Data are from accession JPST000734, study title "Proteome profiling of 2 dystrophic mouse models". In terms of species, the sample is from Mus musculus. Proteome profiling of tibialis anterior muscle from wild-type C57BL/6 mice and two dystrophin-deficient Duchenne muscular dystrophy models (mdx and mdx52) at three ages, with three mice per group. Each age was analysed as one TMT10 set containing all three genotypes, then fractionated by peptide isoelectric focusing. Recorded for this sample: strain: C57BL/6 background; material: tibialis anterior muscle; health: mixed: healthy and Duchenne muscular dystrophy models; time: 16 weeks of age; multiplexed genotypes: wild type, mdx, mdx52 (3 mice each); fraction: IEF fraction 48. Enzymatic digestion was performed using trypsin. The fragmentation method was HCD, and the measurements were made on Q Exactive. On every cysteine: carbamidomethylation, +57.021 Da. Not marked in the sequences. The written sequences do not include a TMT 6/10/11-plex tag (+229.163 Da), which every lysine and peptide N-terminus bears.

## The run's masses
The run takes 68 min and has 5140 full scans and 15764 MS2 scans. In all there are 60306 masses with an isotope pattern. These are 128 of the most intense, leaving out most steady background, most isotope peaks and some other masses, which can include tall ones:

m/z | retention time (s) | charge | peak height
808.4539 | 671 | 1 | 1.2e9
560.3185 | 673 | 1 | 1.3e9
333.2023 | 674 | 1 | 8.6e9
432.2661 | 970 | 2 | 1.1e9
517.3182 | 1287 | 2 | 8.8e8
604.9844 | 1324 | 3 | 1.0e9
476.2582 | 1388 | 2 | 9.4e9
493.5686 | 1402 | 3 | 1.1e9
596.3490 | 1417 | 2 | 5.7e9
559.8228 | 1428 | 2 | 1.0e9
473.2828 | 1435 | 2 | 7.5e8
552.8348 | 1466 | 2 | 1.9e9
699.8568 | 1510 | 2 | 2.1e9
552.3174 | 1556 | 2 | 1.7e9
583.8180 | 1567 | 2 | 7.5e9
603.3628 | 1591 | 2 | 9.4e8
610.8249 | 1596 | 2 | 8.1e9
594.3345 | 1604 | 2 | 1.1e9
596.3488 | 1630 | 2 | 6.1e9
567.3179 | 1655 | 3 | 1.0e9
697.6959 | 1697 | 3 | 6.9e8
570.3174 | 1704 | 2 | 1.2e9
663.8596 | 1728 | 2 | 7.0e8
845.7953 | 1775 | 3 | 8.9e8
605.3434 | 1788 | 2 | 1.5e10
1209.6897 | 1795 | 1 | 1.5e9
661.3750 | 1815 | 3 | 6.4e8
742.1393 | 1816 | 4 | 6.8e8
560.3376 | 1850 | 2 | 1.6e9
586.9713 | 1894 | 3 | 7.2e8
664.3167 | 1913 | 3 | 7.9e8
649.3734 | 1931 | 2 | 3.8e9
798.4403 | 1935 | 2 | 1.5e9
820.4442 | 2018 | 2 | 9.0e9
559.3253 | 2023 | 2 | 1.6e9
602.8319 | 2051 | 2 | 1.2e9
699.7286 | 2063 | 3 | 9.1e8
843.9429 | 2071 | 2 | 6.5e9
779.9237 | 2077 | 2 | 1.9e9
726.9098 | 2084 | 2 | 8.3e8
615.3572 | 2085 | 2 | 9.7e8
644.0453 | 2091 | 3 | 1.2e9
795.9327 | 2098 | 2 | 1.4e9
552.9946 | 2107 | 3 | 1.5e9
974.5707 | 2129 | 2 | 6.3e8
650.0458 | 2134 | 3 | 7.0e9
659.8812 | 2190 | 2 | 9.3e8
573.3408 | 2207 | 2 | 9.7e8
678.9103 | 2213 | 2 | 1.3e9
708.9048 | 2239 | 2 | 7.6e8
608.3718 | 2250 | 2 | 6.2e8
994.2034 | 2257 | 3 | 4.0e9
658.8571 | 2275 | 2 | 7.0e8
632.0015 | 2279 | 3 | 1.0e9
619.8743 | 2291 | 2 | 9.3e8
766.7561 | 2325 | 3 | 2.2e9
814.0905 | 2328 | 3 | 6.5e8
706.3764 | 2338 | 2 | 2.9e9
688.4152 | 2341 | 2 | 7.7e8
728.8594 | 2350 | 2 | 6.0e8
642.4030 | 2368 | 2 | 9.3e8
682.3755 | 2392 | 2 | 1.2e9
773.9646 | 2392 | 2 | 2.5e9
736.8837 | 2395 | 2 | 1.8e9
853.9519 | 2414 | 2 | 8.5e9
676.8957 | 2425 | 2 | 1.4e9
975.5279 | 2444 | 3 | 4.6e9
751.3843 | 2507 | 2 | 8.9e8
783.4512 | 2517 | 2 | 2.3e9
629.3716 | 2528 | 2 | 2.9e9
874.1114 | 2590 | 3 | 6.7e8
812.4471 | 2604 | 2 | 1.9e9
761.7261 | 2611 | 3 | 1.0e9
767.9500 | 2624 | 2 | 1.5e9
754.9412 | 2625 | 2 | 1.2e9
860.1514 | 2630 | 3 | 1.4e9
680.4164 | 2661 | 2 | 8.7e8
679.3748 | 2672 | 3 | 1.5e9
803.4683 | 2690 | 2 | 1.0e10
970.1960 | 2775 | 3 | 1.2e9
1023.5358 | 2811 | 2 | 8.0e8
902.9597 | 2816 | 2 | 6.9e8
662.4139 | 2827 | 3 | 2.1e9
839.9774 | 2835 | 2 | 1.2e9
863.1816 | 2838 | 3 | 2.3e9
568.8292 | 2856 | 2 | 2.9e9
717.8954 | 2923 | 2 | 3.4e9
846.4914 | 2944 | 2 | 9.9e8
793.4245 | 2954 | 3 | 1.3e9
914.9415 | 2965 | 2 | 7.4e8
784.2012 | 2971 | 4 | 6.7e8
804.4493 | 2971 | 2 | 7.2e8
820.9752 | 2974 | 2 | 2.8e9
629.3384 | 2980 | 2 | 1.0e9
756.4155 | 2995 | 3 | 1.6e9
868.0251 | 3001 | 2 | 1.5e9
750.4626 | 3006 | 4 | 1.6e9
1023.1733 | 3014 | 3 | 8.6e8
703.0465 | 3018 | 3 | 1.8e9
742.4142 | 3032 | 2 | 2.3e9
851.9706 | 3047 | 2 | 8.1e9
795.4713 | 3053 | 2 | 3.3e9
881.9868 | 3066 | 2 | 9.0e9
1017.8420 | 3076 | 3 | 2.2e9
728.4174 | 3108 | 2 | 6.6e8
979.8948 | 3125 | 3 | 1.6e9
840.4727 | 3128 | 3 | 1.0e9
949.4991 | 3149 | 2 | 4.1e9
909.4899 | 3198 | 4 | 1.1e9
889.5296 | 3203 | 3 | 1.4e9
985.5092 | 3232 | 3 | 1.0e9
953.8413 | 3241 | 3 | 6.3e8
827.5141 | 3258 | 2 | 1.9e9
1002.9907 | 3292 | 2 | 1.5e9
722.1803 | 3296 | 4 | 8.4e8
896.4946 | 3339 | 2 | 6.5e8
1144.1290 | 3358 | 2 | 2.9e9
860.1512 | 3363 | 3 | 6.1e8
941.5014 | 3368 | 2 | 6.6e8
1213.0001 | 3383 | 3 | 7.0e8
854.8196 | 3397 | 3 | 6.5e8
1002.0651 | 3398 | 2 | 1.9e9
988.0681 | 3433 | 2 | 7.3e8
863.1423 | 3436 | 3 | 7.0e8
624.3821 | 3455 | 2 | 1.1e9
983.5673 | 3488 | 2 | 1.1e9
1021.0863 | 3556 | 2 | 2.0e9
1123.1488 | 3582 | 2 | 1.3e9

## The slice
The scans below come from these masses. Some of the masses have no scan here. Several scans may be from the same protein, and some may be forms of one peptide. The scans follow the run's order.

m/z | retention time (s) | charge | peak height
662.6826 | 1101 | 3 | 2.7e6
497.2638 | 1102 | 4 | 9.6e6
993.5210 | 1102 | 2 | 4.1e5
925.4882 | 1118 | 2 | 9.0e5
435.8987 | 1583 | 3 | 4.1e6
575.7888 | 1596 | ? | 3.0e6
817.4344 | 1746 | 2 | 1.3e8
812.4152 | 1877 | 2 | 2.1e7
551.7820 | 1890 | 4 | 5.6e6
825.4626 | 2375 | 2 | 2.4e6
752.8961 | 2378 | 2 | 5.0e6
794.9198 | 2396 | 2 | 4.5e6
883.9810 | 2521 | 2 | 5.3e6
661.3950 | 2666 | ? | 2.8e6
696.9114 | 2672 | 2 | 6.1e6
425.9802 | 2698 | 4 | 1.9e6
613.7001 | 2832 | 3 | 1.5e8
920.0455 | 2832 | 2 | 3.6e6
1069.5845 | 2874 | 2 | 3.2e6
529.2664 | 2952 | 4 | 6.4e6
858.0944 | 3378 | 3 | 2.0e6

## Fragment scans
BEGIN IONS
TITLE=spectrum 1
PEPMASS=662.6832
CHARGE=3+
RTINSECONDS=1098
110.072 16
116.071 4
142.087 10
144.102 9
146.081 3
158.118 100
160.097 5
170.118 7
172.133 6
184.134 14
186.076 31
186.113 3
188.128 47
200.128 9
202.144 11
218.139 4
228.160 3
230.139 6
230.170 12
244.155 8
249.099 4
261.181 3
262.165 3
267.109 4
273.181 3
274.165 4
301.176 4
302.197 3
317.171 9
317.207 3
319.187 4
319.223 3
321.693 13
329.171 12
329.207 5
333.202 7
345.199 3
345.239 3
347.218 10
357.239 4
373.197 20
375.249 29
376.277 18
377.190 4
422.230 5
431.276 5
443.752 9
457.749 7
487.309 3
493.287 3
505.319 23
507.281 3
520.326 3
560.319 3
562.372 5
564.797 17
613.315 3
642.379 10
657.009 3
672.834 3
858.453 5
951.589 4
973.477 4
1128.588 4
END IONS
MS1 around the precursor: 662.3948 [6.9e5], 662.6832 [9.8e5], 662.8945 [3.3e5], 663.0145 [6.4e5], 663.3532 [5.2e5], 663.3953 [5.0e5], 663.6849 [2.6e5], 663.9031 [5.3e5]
Assigned peaks: y2 505.319; y1 376.277; b8^2 564.797; Imm-H 110.072; y3^2 321.693; whole tag 230.170; y3 642.379; y2-H2O^2 244.155; b6^2 457.749; b5^2 422.230; y5 858.453; b8 1128.588; y6 973.477; b10^2 672.834; b3-NH3 613.315; precursor-NH3^3 657.009; b7^2 507.281; b1 345.199; y2-H2O 487.309
Candidate peptides:
1. DREVNAVDSEHEK - 0.99
Protein: Insulin-degrading enzyme (Ide, Q9JHR7)

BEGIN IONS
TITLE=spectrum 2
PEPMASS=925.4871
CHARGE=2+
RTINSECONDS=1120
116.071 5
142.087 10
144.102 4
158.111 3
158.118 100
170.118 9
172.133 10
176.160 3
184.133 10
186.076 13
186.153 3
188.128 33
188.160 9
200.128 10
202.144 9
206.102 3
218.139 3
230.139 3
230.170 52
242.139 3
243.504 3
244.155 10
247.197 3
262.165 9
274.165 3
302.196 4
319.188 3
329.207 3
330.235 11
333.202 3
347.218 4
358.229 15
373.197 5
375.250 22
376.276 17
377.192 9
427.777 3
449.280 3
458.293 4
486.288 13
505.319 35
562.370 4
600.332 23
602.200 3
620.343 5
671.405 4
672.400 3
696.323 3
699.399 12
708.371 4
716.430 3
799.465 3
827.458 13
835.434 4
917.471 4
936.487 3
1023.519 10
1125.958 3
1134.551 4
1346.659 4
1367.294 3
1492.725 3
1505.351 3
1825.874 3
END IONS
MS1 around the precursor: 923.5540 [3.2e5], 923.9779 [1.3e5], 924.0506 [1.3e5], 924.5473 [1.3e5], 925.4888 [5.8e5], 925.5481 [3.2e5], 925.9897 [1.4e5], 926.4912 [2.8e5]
Assigned peaks: whole tag 230.170; y2 505.319; b3 600.332; y1 376.276; b1 358.229; b2 486.288; b5 827.458; b4 699.399; a1 330.235; y7 1023.519; y3 620.343; a4 671.405; y8-NH3 1134.551; y5 835.434; a2 458.293; a5 799.465; y6 936.487
Candidate peptides:
1. QQNVQSTSQDEK - 0.99
Protein: WASH complex subunit 4 (Washc4, Q3UMB9)

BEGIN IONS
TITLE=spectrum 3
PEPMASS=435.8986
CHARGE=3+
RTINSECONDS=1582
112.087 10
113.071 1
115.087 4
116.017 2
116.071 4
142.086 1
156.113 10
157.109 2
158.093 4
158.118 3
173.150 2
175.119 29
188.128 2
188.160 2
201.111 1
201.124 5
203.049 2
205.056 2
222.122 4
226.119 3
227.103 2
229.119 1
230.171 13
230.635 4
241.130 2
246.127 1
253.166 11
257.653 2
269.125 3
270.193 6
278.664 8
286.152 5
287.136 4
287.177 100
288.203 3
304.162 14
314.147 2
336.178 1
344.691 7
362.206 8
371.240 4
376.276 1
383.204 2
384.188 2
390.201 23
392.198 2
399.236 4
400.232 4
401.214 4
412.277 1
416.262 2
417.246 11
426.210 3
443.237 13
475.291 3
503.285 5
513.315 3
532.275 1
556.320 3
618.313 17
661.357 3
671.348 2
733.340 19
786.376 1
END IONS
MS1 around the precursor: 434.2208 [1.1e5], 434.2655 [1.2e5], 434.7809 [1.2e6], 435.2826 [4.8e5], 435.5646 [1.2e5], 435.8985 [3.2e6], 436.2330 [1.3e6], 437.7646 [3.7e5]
Assigned peaks: y4^2 287.177; y1 175.119; b1 390.201; b4 733.340; b3 618.313; y2 304.162; whole tag 230.171; y3-NH3 443.237; Imm-R-NH3 112.087; y4-NH3^2 278.664; a1 362.206; y5^2 344.691; internal-LR 270.193; internal-LD-CO 201.124; b2 503.285; y2-H2O 286.152; y3-NH3^2 222.122; y3^2 230.635; y1-NH3 158.093; internal-LRE 399.236; y2-NH3 287.136; y4-NH3 556.320; a2 475.291; y1-H2O 157.109; y5-NH3 671.348; internal-LD 229.119; y5-NH3^2 336.178; y6-NH3 786.376
Candidate peptides:
1. CLDDLRER - 0.99
Protein: Elongation factor-like GTPase 1 (Efl1, Q8C0D5)

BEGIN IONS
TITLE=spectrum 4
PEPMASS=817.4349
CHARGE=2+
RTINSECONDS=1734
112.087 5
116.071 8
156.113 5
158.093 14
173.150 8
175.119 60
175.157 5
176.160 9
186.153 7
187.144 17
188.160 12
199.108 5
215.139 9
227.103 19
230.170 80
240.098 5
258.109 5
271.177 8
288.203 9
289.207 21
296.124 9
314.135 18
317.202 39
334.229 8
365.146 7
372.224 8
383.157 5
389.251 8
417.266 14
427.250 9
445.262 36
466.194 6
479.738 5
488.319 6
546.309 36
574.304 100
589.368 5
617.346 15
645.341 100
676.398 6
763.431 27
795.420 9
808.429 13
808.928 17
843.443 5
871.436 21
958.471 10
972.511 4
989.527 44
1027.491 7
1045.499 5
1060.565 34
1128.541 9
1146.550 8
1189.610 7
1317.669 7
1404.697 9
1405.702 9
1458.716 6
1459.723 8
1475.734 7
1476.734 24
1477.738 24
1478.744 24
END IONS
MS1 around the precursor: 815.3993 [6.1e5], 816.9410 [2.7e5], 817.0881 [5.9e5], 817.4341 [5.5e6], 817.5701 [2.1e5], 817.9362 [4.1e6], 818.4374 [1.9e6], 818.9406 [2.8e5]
Assigned peaks: b3 574.304; b4 645.341; whole tag 230.170; y1 175.119; y9 989.527; b1 317.202; b2 445.262; a3 546.309; y10 1060.565; y7 763.431; b6 871.436; a1 289.207; internal-PE 227.103; internal-PES 314.135; internal-TL-CO 187.144; precursor-NH3^2 808.928; a4 617.346; a2 417.266; y1-NH3 158.093; precursor-H2O^2 808.429; b7 958.471; internal-PES-H2O 296.124; b9-H2O 1128.541; y2 288.203; internal-TL 215.139; b2-H2O 427.250; y3-NH3 372.224; b9 1146.550; y3 389.251; y2-NH3 271.177; b8-H2O 1027.491; y11 1189.610; y12 1317.669; y6 676.398; y4 488.319; y5 589.368; internal-QE 258.109; internal-PE-CO 199.108; Imm-R-NH3 112.087; internal-QE-H2O 240.098; b8 1045.499; a6 843.443
Candidate peptides:
1. SQEAPESSTVTLR - 0.99
Protein: Obscurin (Obscn, A2AAJ9)

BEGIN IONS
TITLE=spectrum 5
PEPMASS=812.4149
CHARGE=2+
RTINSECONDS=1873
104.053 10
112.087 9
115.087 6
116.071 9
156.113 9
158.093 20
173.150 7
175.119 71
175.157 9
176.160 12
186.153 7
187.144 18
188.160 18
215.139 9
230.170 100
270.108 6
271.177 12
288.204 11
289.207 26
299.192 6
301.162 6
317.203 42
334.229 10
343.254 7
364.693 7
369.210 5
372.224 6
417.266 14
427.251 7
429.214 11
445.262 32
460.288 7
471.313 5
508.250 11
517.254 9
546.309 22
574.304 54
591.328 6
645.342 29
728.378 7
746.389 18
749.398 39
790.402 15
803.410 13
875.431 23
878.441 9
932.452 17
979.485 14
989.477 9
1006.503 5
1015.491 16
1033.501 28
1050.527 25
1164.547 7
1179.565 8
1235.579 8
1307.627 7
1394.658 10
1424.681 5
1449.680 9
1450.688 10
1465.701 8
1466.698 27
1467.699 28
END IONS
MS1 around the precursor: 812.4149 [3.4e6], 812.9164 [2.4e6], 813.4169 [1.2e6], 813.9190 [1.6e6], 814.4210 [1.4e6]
Assigned peaks: whole tag 230.170; y1 175.119; b3 574.304; b1 317.203; y7 749.398; b2 445.262; b4 645.342; b8 1033.501; a1 289.207; y10 1050.527; b6 875.431; a3 546.309; y1-NH3 158.093; b5 746.389; internal-TL-CO 187.144; b7 932.452; b8-H2O 1015.491; a2 417.266; y9 979.485; precursor-H2O^2 803.410; y2-NH3 271.177; y2 288.204; Imm-M 104.053; Imm-R-NH3 112.087; y8 878.441; y10-NH3^2 517.254; internal-TL 215.139; b10 1235.579; y11 1179.565; b5-H2O 728.378; b2-H2O 427.251; y4 460.288; b9 1164.547; y12 1307.627; y3-NH3 372.224; y5 591.328
Candidate peptides:
1. SQEATEGTMATLR - 0.99
Protein: Obscurin (Obscn, A2AAJ9)

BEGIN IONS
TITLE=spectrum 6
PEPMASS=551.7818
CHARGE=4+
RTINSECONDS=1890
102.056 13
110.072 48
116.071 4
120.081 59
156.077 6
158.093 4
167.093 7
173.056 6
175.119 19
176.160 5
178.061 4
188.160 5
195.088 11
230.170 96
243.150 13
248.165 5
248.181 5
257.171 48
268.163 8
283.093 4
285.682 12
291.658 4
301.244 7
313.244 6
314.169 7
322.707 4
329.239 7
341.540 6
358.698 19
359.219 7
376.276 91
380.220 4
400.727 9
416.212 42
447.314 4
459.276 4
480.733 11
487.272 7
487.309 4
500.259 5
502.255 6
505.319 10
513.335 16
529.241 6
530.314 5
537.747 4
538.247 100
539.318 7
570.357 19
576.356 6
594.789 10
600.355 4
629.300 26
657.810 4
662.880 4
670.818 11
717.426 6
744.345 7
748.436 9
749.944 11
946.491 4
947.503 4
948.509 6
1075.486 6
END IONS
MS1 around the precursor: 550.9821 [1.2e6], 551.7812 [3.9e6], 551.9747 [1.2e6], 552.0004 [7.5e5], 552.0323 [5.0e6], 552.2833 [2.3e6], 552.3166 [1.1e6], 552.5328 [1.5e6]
Assigned peaks: b8^2 538.247; whole tag 230.170; y1 376.276; Imm-F 120.081; Imm-H 110.072; y2^2 257.171; b6^2 416.212; b10^2 629.300; y3 570.357; b5^2 358.698; y2 513.335; Imm-E 102.056; y3^2 285.682; internal-GH 195.088; b7^2 480.733; b11-H2O^2 670.818; b9^2 594.789; y4^2 359.219; b12^2 744.345; internal-GH-CO 167.093; b8 1075.486; y4 717.426; internal-GD 173.056; b8-H2O^2 529.241; y7-NH3^2 500.259
Candidate peptides:
1. ASRGDDEDIS[Dehydrated]TEFGHK - 0.85
Protein: Histidine rich calcium binding protein (Hrc, G5E8J6)

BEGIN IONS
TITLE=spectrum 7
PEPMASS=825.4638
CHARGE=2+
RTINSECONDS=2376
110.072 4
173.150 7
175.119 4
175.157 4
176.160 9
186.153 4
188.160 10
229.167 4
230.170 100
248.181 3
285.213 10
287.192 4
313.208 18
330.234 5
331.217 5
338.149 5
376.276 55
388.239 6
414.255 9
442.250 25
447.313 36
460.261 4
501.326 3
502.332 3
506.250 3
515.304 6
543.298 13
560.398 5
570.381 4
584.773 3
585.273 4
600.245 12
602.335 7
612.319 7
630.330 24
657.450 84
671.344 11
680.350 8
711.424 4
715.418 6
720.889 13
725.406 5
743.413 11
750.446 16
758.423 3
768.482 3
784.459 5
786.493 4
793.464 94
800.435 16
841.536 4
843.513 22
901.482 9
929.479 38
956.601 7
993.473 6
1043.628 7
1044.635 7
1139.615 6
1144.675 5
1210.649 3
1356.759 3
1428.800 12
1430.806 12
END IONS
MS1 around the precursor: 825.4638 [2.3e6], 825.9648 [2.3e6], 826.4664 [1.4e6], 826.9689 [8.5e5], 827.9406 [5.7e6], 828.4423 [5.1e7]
Assigned peaks: whole tag 230.170; precursor-CH4SO^2 793.464; y4 657.450; y1 376.276; b7-CH4SO 929.479; y2 447.313; b2-CH4SO 442.250; b4-CH4SO 630.330; y6 843.513; b6-CH4SO 800.435; b3-CH4SO 543.298; b5-CH4SO 743.413; y8 isotope 1044.635; y8 1043.628; y7 956.601; b9-CH4SO 1139.615; b7 993.473; y3 560.398; y9 1144.675; y5 786.493; b10-CH4SO 1210.649; b2 506.250; y5-H2O 768.482
Candidate peptides:
1. M[Oxidation]ETSLGEPLAK - 0.99
Protein: 3222402P14Rik protein (Ppp2r3a, B2RXC8)

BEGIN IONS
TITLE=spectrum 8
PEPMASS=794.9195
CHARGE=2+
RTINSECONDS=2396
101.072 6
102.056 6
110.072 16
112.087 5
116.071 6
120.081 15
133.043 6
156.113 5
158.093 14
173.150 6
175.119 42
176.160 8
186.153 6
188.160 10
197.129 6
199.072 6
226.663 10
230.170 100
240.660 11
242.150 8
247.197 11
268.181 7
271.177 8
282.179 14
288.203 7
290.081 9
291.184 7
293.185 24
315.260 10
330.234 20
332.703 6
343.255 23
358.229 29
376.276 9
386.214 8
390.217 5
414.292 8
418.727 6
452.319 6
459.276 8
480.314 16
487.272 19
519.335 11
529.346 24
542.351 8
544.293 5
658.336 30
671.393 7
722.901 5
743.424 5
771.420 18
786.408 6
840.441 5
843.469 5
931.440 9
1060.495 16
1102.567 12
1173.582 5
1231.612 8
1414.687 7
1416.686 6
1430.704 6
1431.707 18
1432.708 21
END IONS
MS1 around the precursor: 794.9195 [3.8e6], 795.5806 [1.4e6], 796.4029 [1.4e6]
Assigned peaks: whole tag 230.170; y1 175.119; b4 658.336; b1 358.229; y4 529.346; a1 330.234; b2 487.272; b5 771.420; b7 1060.495; y1-NH3 158.093; y9 1102.567; y2-NH3 271.177; y10 1231.612; a2 459.276; y2 288.203; Imm-E 102.056; Imm-Q 101.072; Imm-C(cam) 133.043; precursor-NH3^2 786.408; b3 544.293; b8 1173.582; a5 743.424; Imm-R-NH3 112.087
Candidate peptides:
1. QEGNLCELQIR - 0.99
Protein: Obscurin (Obscn, A2AAJ9)

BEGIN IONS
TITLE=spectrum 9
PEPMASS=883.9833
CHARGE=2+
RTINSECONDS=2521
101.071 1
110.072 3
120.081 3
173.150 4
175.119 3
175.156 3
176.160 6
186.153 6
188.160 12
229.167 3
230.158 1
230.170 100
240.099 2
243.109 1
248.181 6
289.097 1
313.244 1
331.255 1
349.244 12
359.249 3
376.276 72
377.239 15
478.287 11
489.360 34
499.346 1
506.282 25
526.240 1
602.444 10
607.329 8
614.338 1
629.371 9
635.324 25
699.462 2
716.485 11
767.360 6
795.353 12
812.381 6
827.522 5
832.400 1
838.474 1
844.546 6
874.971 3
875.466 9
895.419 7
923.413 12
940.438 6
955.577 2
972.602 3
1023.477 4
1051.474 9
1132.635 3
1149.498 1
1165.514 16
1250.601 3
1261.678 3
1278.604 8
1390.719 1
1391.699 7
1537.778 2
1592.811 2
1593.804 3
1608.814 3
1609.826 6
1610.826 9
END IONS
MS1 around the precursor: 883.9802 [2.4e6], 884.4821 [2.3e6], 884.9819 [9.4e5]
Assigned peaks: whole tag 230.170; y1 376.276; y2 489.360; b2 506.282; b3 635.324; b7 1165.514; b1 377.239; a1 349.244; b5 923.413; b4 795.353; y4 716.485; a2 478.287; y3 602.444; b6 1051.474; precursor-NH3^2 875.466; b8 1278.604; a3 607.329; a5 895.419; a4 767.360; y5 844.546; y5-NH3 827.522; a6 1023.477; y6 972.602; precursor-H2O^2 874.971; Imm-F 120.081; y7 1132.635; y1-NH3 359.249; y8 1261.678; a8 1250.601; y6-NH3 955.577; y4-NH3 699.462; Imm-Q 101.071; internal-QN 243.109; internal-CQ 289.097; y9 1390.719
Candidate peptides:
1. FEECQQNIIK - 0.99
Protein: E3 SUMO-protein ligase RanBP2 (Ranbp2, Q9ERU9)

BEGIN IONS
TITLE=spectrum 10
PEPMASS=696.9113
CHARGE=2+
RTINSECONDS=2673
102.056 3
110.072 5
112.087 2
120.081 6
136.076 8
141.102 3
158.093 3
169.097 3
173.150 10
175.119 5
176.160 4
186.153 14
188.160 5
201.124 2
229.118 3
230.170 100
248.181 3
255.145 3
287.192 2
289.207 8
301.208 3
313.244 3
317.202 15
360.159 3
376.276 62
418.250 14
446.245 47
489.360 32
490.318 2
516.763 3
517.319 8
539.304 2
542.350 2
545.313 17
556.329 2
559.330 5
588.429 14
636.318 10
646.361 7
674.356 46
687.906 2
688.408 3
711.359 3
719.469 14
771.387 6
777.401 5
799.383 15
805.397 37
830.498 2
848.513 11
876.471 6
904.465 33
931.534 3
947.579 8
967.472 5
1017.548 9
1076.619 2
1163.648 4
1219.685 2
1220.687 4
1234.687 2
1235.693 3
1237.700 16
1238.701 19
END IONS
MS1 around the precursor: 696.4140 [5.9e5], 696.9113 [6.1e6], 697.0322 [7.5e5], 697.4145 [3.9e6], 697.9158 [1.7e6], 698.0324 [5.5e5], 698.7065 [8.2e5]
Assigned peaks: whole tag 230.170; y1 376.276; b2 446.245; b4 674.356; b5 805.397; b6 904.465; y2 489.360; b3 545.313; b1 317.202; a2 418.250; y4 719.469; y3 588.429; y5 848.513; b7 1017.548; a1 289.207; a3 517.319; y6 947.579; a4 646.361; a6 876.471; a5 777.401; precursor-H2O^2 isotope 688.408; Imm-E 102.056; internal-VEM 360.159; internal-EV 229.118; y5-H2O 830.498; y7 1076.619; internal-EV-CO 201.124; precursor-H2O^2 687.906
Candidate peptides:
1. SEVEMVIK - 0.99
Protein: Dystrophin (Dmd, P11531)

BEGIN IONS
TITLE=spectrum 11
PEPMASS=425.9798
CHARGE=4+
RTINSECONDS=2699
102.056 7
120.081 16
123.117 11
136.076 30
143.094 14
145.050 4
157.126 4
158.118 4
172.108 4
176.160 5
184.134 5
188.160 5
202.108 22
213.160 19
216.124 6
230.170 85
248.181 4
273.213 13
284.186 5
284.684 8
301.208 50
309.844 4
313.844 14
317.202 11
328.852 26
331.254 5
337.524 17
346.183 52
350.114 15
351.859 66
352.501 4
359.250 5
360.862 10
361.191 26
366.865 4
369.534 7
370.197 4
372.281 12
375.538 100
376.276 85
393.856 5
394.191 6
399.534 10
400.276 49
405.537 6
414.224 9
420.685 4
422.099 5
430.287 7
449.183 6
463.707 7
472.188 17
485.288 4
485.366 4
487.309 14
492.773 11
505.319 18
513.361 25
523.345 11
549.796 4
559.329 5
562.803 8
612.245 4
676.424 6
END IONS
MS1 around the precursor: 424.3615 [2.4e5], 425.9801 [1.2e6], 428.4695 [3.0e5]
Assigned peaks: whole tag 230.170; y1 376.276; b1 301.208; b2 400.276; Imm-Y 136.076; b3 513.361; y2 505.319; y2-H2O 487.309; a1 273.213; a2 372.281; y6^2 463.707; Imm-E 102.056; b4 676.424; y1-NH3 359.250; internal-PGND[Cation:Ca] 422.099; a3 485.366
Candidate peptides:
1. AVLYVPGNDEK + a calcium ion in place of two protons (+37.947 Da) (site open) - 0.90
Protein: Citramalyl-CoA lyase, mitochondrial (Clybl, Q8R4N0)

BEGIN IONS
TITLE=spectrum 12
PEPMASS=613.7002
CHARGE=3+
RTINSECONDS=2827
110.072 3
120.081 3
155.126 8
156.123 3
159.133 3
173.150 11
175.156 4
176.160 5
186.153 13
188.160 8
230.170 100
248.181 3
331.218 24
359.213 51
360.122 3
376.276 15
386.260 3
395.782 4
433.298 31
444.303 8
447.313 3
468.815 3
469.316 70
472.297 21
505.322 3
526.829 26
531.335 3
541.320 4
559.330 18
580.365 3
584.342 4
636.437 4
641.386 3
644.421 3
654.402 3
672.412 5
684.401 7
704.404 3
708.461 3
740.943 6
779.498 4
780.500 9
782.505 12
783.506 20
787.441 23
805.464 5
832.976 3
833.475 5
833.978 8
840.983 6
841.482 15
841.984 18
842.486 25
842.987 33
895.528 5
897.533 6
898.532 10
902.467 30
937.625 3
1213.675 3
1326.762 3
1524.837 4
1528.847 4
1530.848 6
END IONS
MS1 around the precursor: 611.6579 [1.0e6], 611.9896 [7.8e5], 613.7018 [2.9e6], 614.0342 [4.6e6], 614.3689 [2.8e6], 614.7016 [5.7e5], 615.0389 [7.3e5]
Assigned peaks: whole tag 230.170; y4^2 469.316; b1 359.213; y2 433.298; b6 902.467; y5^2 526.829; a1 331.218; b5 787.441; b2 472.297; b3 559.330; y1 376.276; a2 444.303; y8^2 684.401; y9^2 740.943; b4 672.412; y3^2 395.782; y6^2 584.342; b3-H2O 541.320; Imm-F 120.081; b4-H2O 654.402; y4 937.625; a4 644.421; a3 531.335
Candidate peptides:
1. ELSLDDFKGK - 0.99
Protein: Thioredoxin-dependent peroxide reductase, mitochondrial (Prdx3, P20108)

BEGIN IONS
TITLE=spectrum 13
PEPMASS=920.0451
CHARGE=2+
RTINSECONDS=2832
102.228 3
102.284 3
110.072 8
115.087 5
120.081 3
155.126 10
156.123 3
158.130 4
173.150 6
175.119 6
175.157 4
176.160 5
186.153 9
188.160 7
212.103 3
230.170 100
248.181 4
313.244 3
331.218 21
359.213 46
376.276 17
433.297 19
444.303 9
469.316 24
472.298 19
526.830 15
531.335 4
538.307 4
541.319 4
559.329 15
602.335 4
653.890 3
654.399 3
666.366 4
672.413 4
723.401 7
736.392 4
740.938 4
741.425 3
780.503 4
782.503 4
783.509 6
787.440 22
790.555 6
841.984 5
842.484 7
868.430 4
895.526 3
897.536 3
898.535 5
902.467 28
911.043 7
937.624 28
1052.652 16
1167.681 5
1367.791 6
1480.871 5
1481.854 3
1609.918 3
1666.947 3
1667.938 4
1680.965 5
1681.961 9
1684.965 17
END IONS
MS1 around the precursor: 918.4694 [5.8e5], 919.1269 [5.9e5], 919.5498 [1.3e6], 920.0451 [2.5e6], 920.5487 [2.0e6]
The same neutral mass as scan 12, at another charge and at about the same time. Shared peaks include that scan's b4, b5, b6, y1, y2, y4, y5^2 and y9^2.
Assigned peaks: whole tag 230.170; b1 359.213; b6 902.467; y4 937.624; b5 787.440; a1 331.218; b2 472.298; y2 433.297; y1 376.276; y5 1052.652; y5^2 526.830; b3 559.329; a2 444.303; b9-H2O^2 723.401; precursor-H2O^2 911.043; y8 1367.791; y3 790.555; y9 1480.871; y6 1167.681; a3 531.335; y9^2 740.938; b3-H2O 541.319; b4 672.413; Imm-F 120.081; b4-H2O 654.399
Candidate peptides:
1. ELSLDDFKGK - 0.99
Protein: Thioredoxin-dependent peroxide reductase, mitochondrial (Prdx3, P20108)

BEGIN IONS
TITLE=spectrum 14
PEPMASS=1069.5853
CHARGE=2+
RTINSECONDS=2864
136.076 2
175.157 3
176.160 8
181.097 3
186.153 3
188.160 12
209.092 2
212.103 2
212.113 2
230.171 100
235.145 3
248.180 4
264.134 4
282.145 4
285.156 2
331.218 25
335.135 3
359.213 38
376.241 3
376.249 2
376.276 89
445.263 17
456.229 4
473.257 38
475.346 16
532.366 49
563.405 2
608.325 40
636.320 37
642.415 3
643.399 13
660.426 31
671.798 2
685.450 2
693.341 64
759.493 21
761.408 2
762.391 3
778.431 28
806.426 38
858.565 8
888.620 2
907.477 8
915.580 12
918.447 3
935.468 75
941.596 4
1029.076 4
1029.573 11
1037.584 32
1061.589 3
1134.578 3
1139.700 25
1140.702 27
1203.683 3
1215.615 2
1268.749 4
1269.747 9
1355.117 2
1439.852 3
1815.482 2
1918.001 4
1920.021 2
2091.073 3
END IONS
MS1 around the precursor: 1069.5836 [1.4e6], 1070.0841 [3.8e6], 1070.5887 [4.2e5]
Assigned peaks: whole tag 230.171; y1 376.276; b6 935.468; b4 693.341; y3 532.366; a3 608.325; b1 359.213; b2 473.257; b5 806.426; b3 636.320; precursor-CH4SO^2 1037.584; y4 660.426; a5 778.431; y9-CH4SO isotope 1140.702; a1 331.218; y9-CH4SO 1139.700; y5 759.493; a2 445.263; y2 475.346; y4-NH3 643.399; a6 907.477; y6 858.565; y10-CH4SO 1268.749; b2-NH3 456.229; y7-CH4SO 941.596; b6-NH3 918.447; y4-H2O 642.415; internal-NYG 335.135; internal-VQG 285.156; Imm-Y 136.076
Candidate peptides:
1. ENYGIEPTM[Oxidation]VVQGVK - 0.99
Protein: Ubiquitin-like modifier-activating enzyme 6 (Uba6, Q8C7R4)

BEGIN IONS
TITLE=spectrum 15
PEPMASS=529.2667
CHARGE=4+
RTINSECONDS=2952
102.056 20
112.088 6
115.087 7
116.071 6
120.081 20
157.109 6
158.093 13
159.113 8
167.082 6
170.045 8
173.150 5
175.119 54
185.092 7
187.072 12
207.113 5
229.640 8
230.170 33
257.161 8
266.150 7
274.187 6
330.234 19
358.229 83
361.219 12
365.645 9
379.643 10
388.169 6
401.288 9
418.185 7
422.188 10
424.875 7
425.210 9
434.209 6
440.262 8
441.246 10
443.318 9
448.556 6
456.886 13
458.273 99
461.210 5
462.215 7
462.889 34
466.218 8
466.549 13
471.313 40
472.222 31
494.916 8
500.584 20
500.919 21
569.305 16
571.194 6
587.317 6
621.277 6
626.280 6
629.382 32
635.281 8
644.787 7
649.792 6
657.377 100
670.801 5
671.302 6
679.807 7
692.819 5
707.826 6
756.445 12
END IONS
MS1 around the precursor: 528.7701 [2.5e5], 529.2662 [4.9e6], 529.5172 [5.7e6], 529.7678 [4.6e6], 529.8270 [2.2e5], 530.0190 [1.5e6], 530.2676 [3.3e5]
Assigned peaks: b4 657.377; y4 458.273; b1 358.229; y1 175.119; b2 471.313; whole tag 230.170; a4 629.382; Imm-F 120.081; Imm-E 102.056; a1 330.234; y1-NH3 158.093; internal-GE 187.072; b5 756.445; y3 361.219; y4-NH3 441.246; a2 443.318; y12-H2O^2 635.281; y4^2 229.640; y4-H2O 440.262; y2-NH3 257.161; y13^2 679.807; y7-NH3^2 418.185; internal-PS 185.092; Imm-R-NH3 112.088; y13-H2O^2 isotope 671.302; y1-H2O 157.109; y2 274.187; internal-PS-H2O 167.082; y13-H2O^2 670.801; y8-H2O^2 461.210
Candidate peptides:
1. QLGEVASFGGSNIEPSVR plus a calcium ion in place of two protons (+37.947 Da), site not determined - 0.40
Protein: Dystrophin (Dmd, P11531), if the peptide is right

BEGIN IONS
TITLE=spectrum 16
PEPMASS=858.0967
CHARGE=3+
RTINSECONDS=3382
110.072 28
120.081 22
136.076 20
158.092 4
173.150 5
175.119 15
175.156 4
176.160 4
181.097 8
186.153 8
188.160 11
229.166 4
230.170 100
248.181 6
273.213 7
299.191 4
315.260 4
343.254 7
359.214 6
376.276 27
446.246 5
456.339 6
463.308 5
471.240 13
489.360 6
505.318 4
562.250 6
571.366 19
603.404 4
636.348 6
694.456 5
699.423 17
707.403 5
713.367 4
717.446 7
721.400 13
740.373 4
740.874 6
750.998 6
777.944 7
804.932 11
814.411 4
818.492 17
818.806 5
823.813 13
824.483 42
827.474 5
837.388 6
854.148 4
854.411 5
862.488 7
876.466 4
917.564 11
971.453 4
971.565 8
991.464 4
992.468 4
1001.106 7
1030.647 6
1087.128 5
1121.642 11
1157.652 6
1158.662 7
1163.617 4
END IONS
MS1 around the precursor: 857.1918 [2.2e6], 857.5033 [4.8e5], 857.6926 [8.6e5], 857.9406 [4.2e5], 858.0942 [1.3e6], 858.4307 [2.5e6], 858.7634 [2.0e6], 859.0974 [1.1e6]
Assigned peaks: whole tag 230.170; Imm-H 110.072; Imm-F 120.081; Imm-Y 136.076; b3 571.366; b4 699.423; y1 175.119; b5 862.488; b1 343.254; y6-NH3 837.388; y5 636.348; b2 456.339; y6 854.411; a1 315.260; y1-NH3 158.092
Candidate peptides:
1. LLDQYQEFDSLHW[Dioxidation]FQSVR - 0.90
Protein: WASH complex subunit 4 (Washc4, Q3UMB9)

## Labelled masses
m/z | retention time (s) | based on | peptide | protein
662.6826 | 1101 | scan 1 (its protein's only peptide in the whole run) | DREVNAVDSEHEK | Ide (rests on one peptide)
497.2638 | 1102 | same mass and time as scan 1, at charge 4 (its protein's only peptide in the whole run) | DREVNAVDSEHEK | Ide (rests on one peptide)
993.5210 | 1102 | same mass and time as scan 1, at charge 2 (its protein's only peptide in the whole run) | DREVNAVDSEHEK | Ide (rests on one peptide)
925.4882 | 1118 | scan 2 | QQNVQSTSQDEK | Washc4
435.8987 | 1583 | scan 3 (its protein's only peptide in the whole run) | CLDDLRER | Efl1 (rests on one peptide)
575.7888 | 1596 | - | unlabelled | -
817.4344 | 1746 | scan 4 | SQEAPESSTVTLR | Obscn
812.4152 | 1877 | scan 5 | SQEATEGTMATLR | Obscn
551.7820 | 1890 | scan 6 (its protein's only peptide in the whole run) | ASRGDDEDIS[Dehydrated]TEFGHK | Hrc (rests on one peptide)
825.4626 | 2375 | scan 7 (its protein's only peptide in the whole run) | M[Oxidation]ETSLGEPLAK | Ppp2r3a (rests on one peptide)
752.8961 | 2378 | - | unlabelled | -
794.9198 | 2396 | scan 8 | QEGNLCELQIR | Obscn
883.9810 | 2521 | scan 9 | FEECQQNIIK | Ranbp2
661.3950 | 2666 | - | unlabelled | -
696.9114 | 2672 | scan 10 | SEVEMVIK | Dmd
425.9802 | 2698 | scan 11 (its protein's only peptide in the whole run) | AVLYVPGNDEK, carrying a calcium ion in place of two protons (+37.947 Da) at an undetermined site | Clybl (rests on one peptide)
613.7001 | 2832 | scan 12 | ELSLDDFKGK | Prdx3
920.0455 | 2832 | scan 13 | ELSLDDFKGK | Prdx3
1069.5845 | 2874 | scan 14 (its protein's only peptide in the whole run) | ENYGIEPTM[Oxidation]VVQGVK | Uba6 (rests on one peptide)
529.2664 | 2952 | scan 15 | QLGEVASFGGSNIEPSVR, carrying a calcium ion in place of two protons (+37.947 Da) at an undetermined site (only a guess) | Dmd, if the peptide is right
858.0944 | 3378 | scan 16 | LLDQYQEFDSLHW[Dioxidation]FQSVR | Washc4

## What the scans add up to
- Scans 2 and 16: 2 peptides of WASH complex subunit 4 (Washc4, Q3UMB9). These scans cover residues 1060-1077 and 1090-1101 of its 1173 residues.
- Scans 4, 5 and 8: 3 peptides of Obscurin (Obscn, A2AAJ9). These scans cover residues 4139-4151, 4707-4717 and 4755-4767 of its 8886 residues.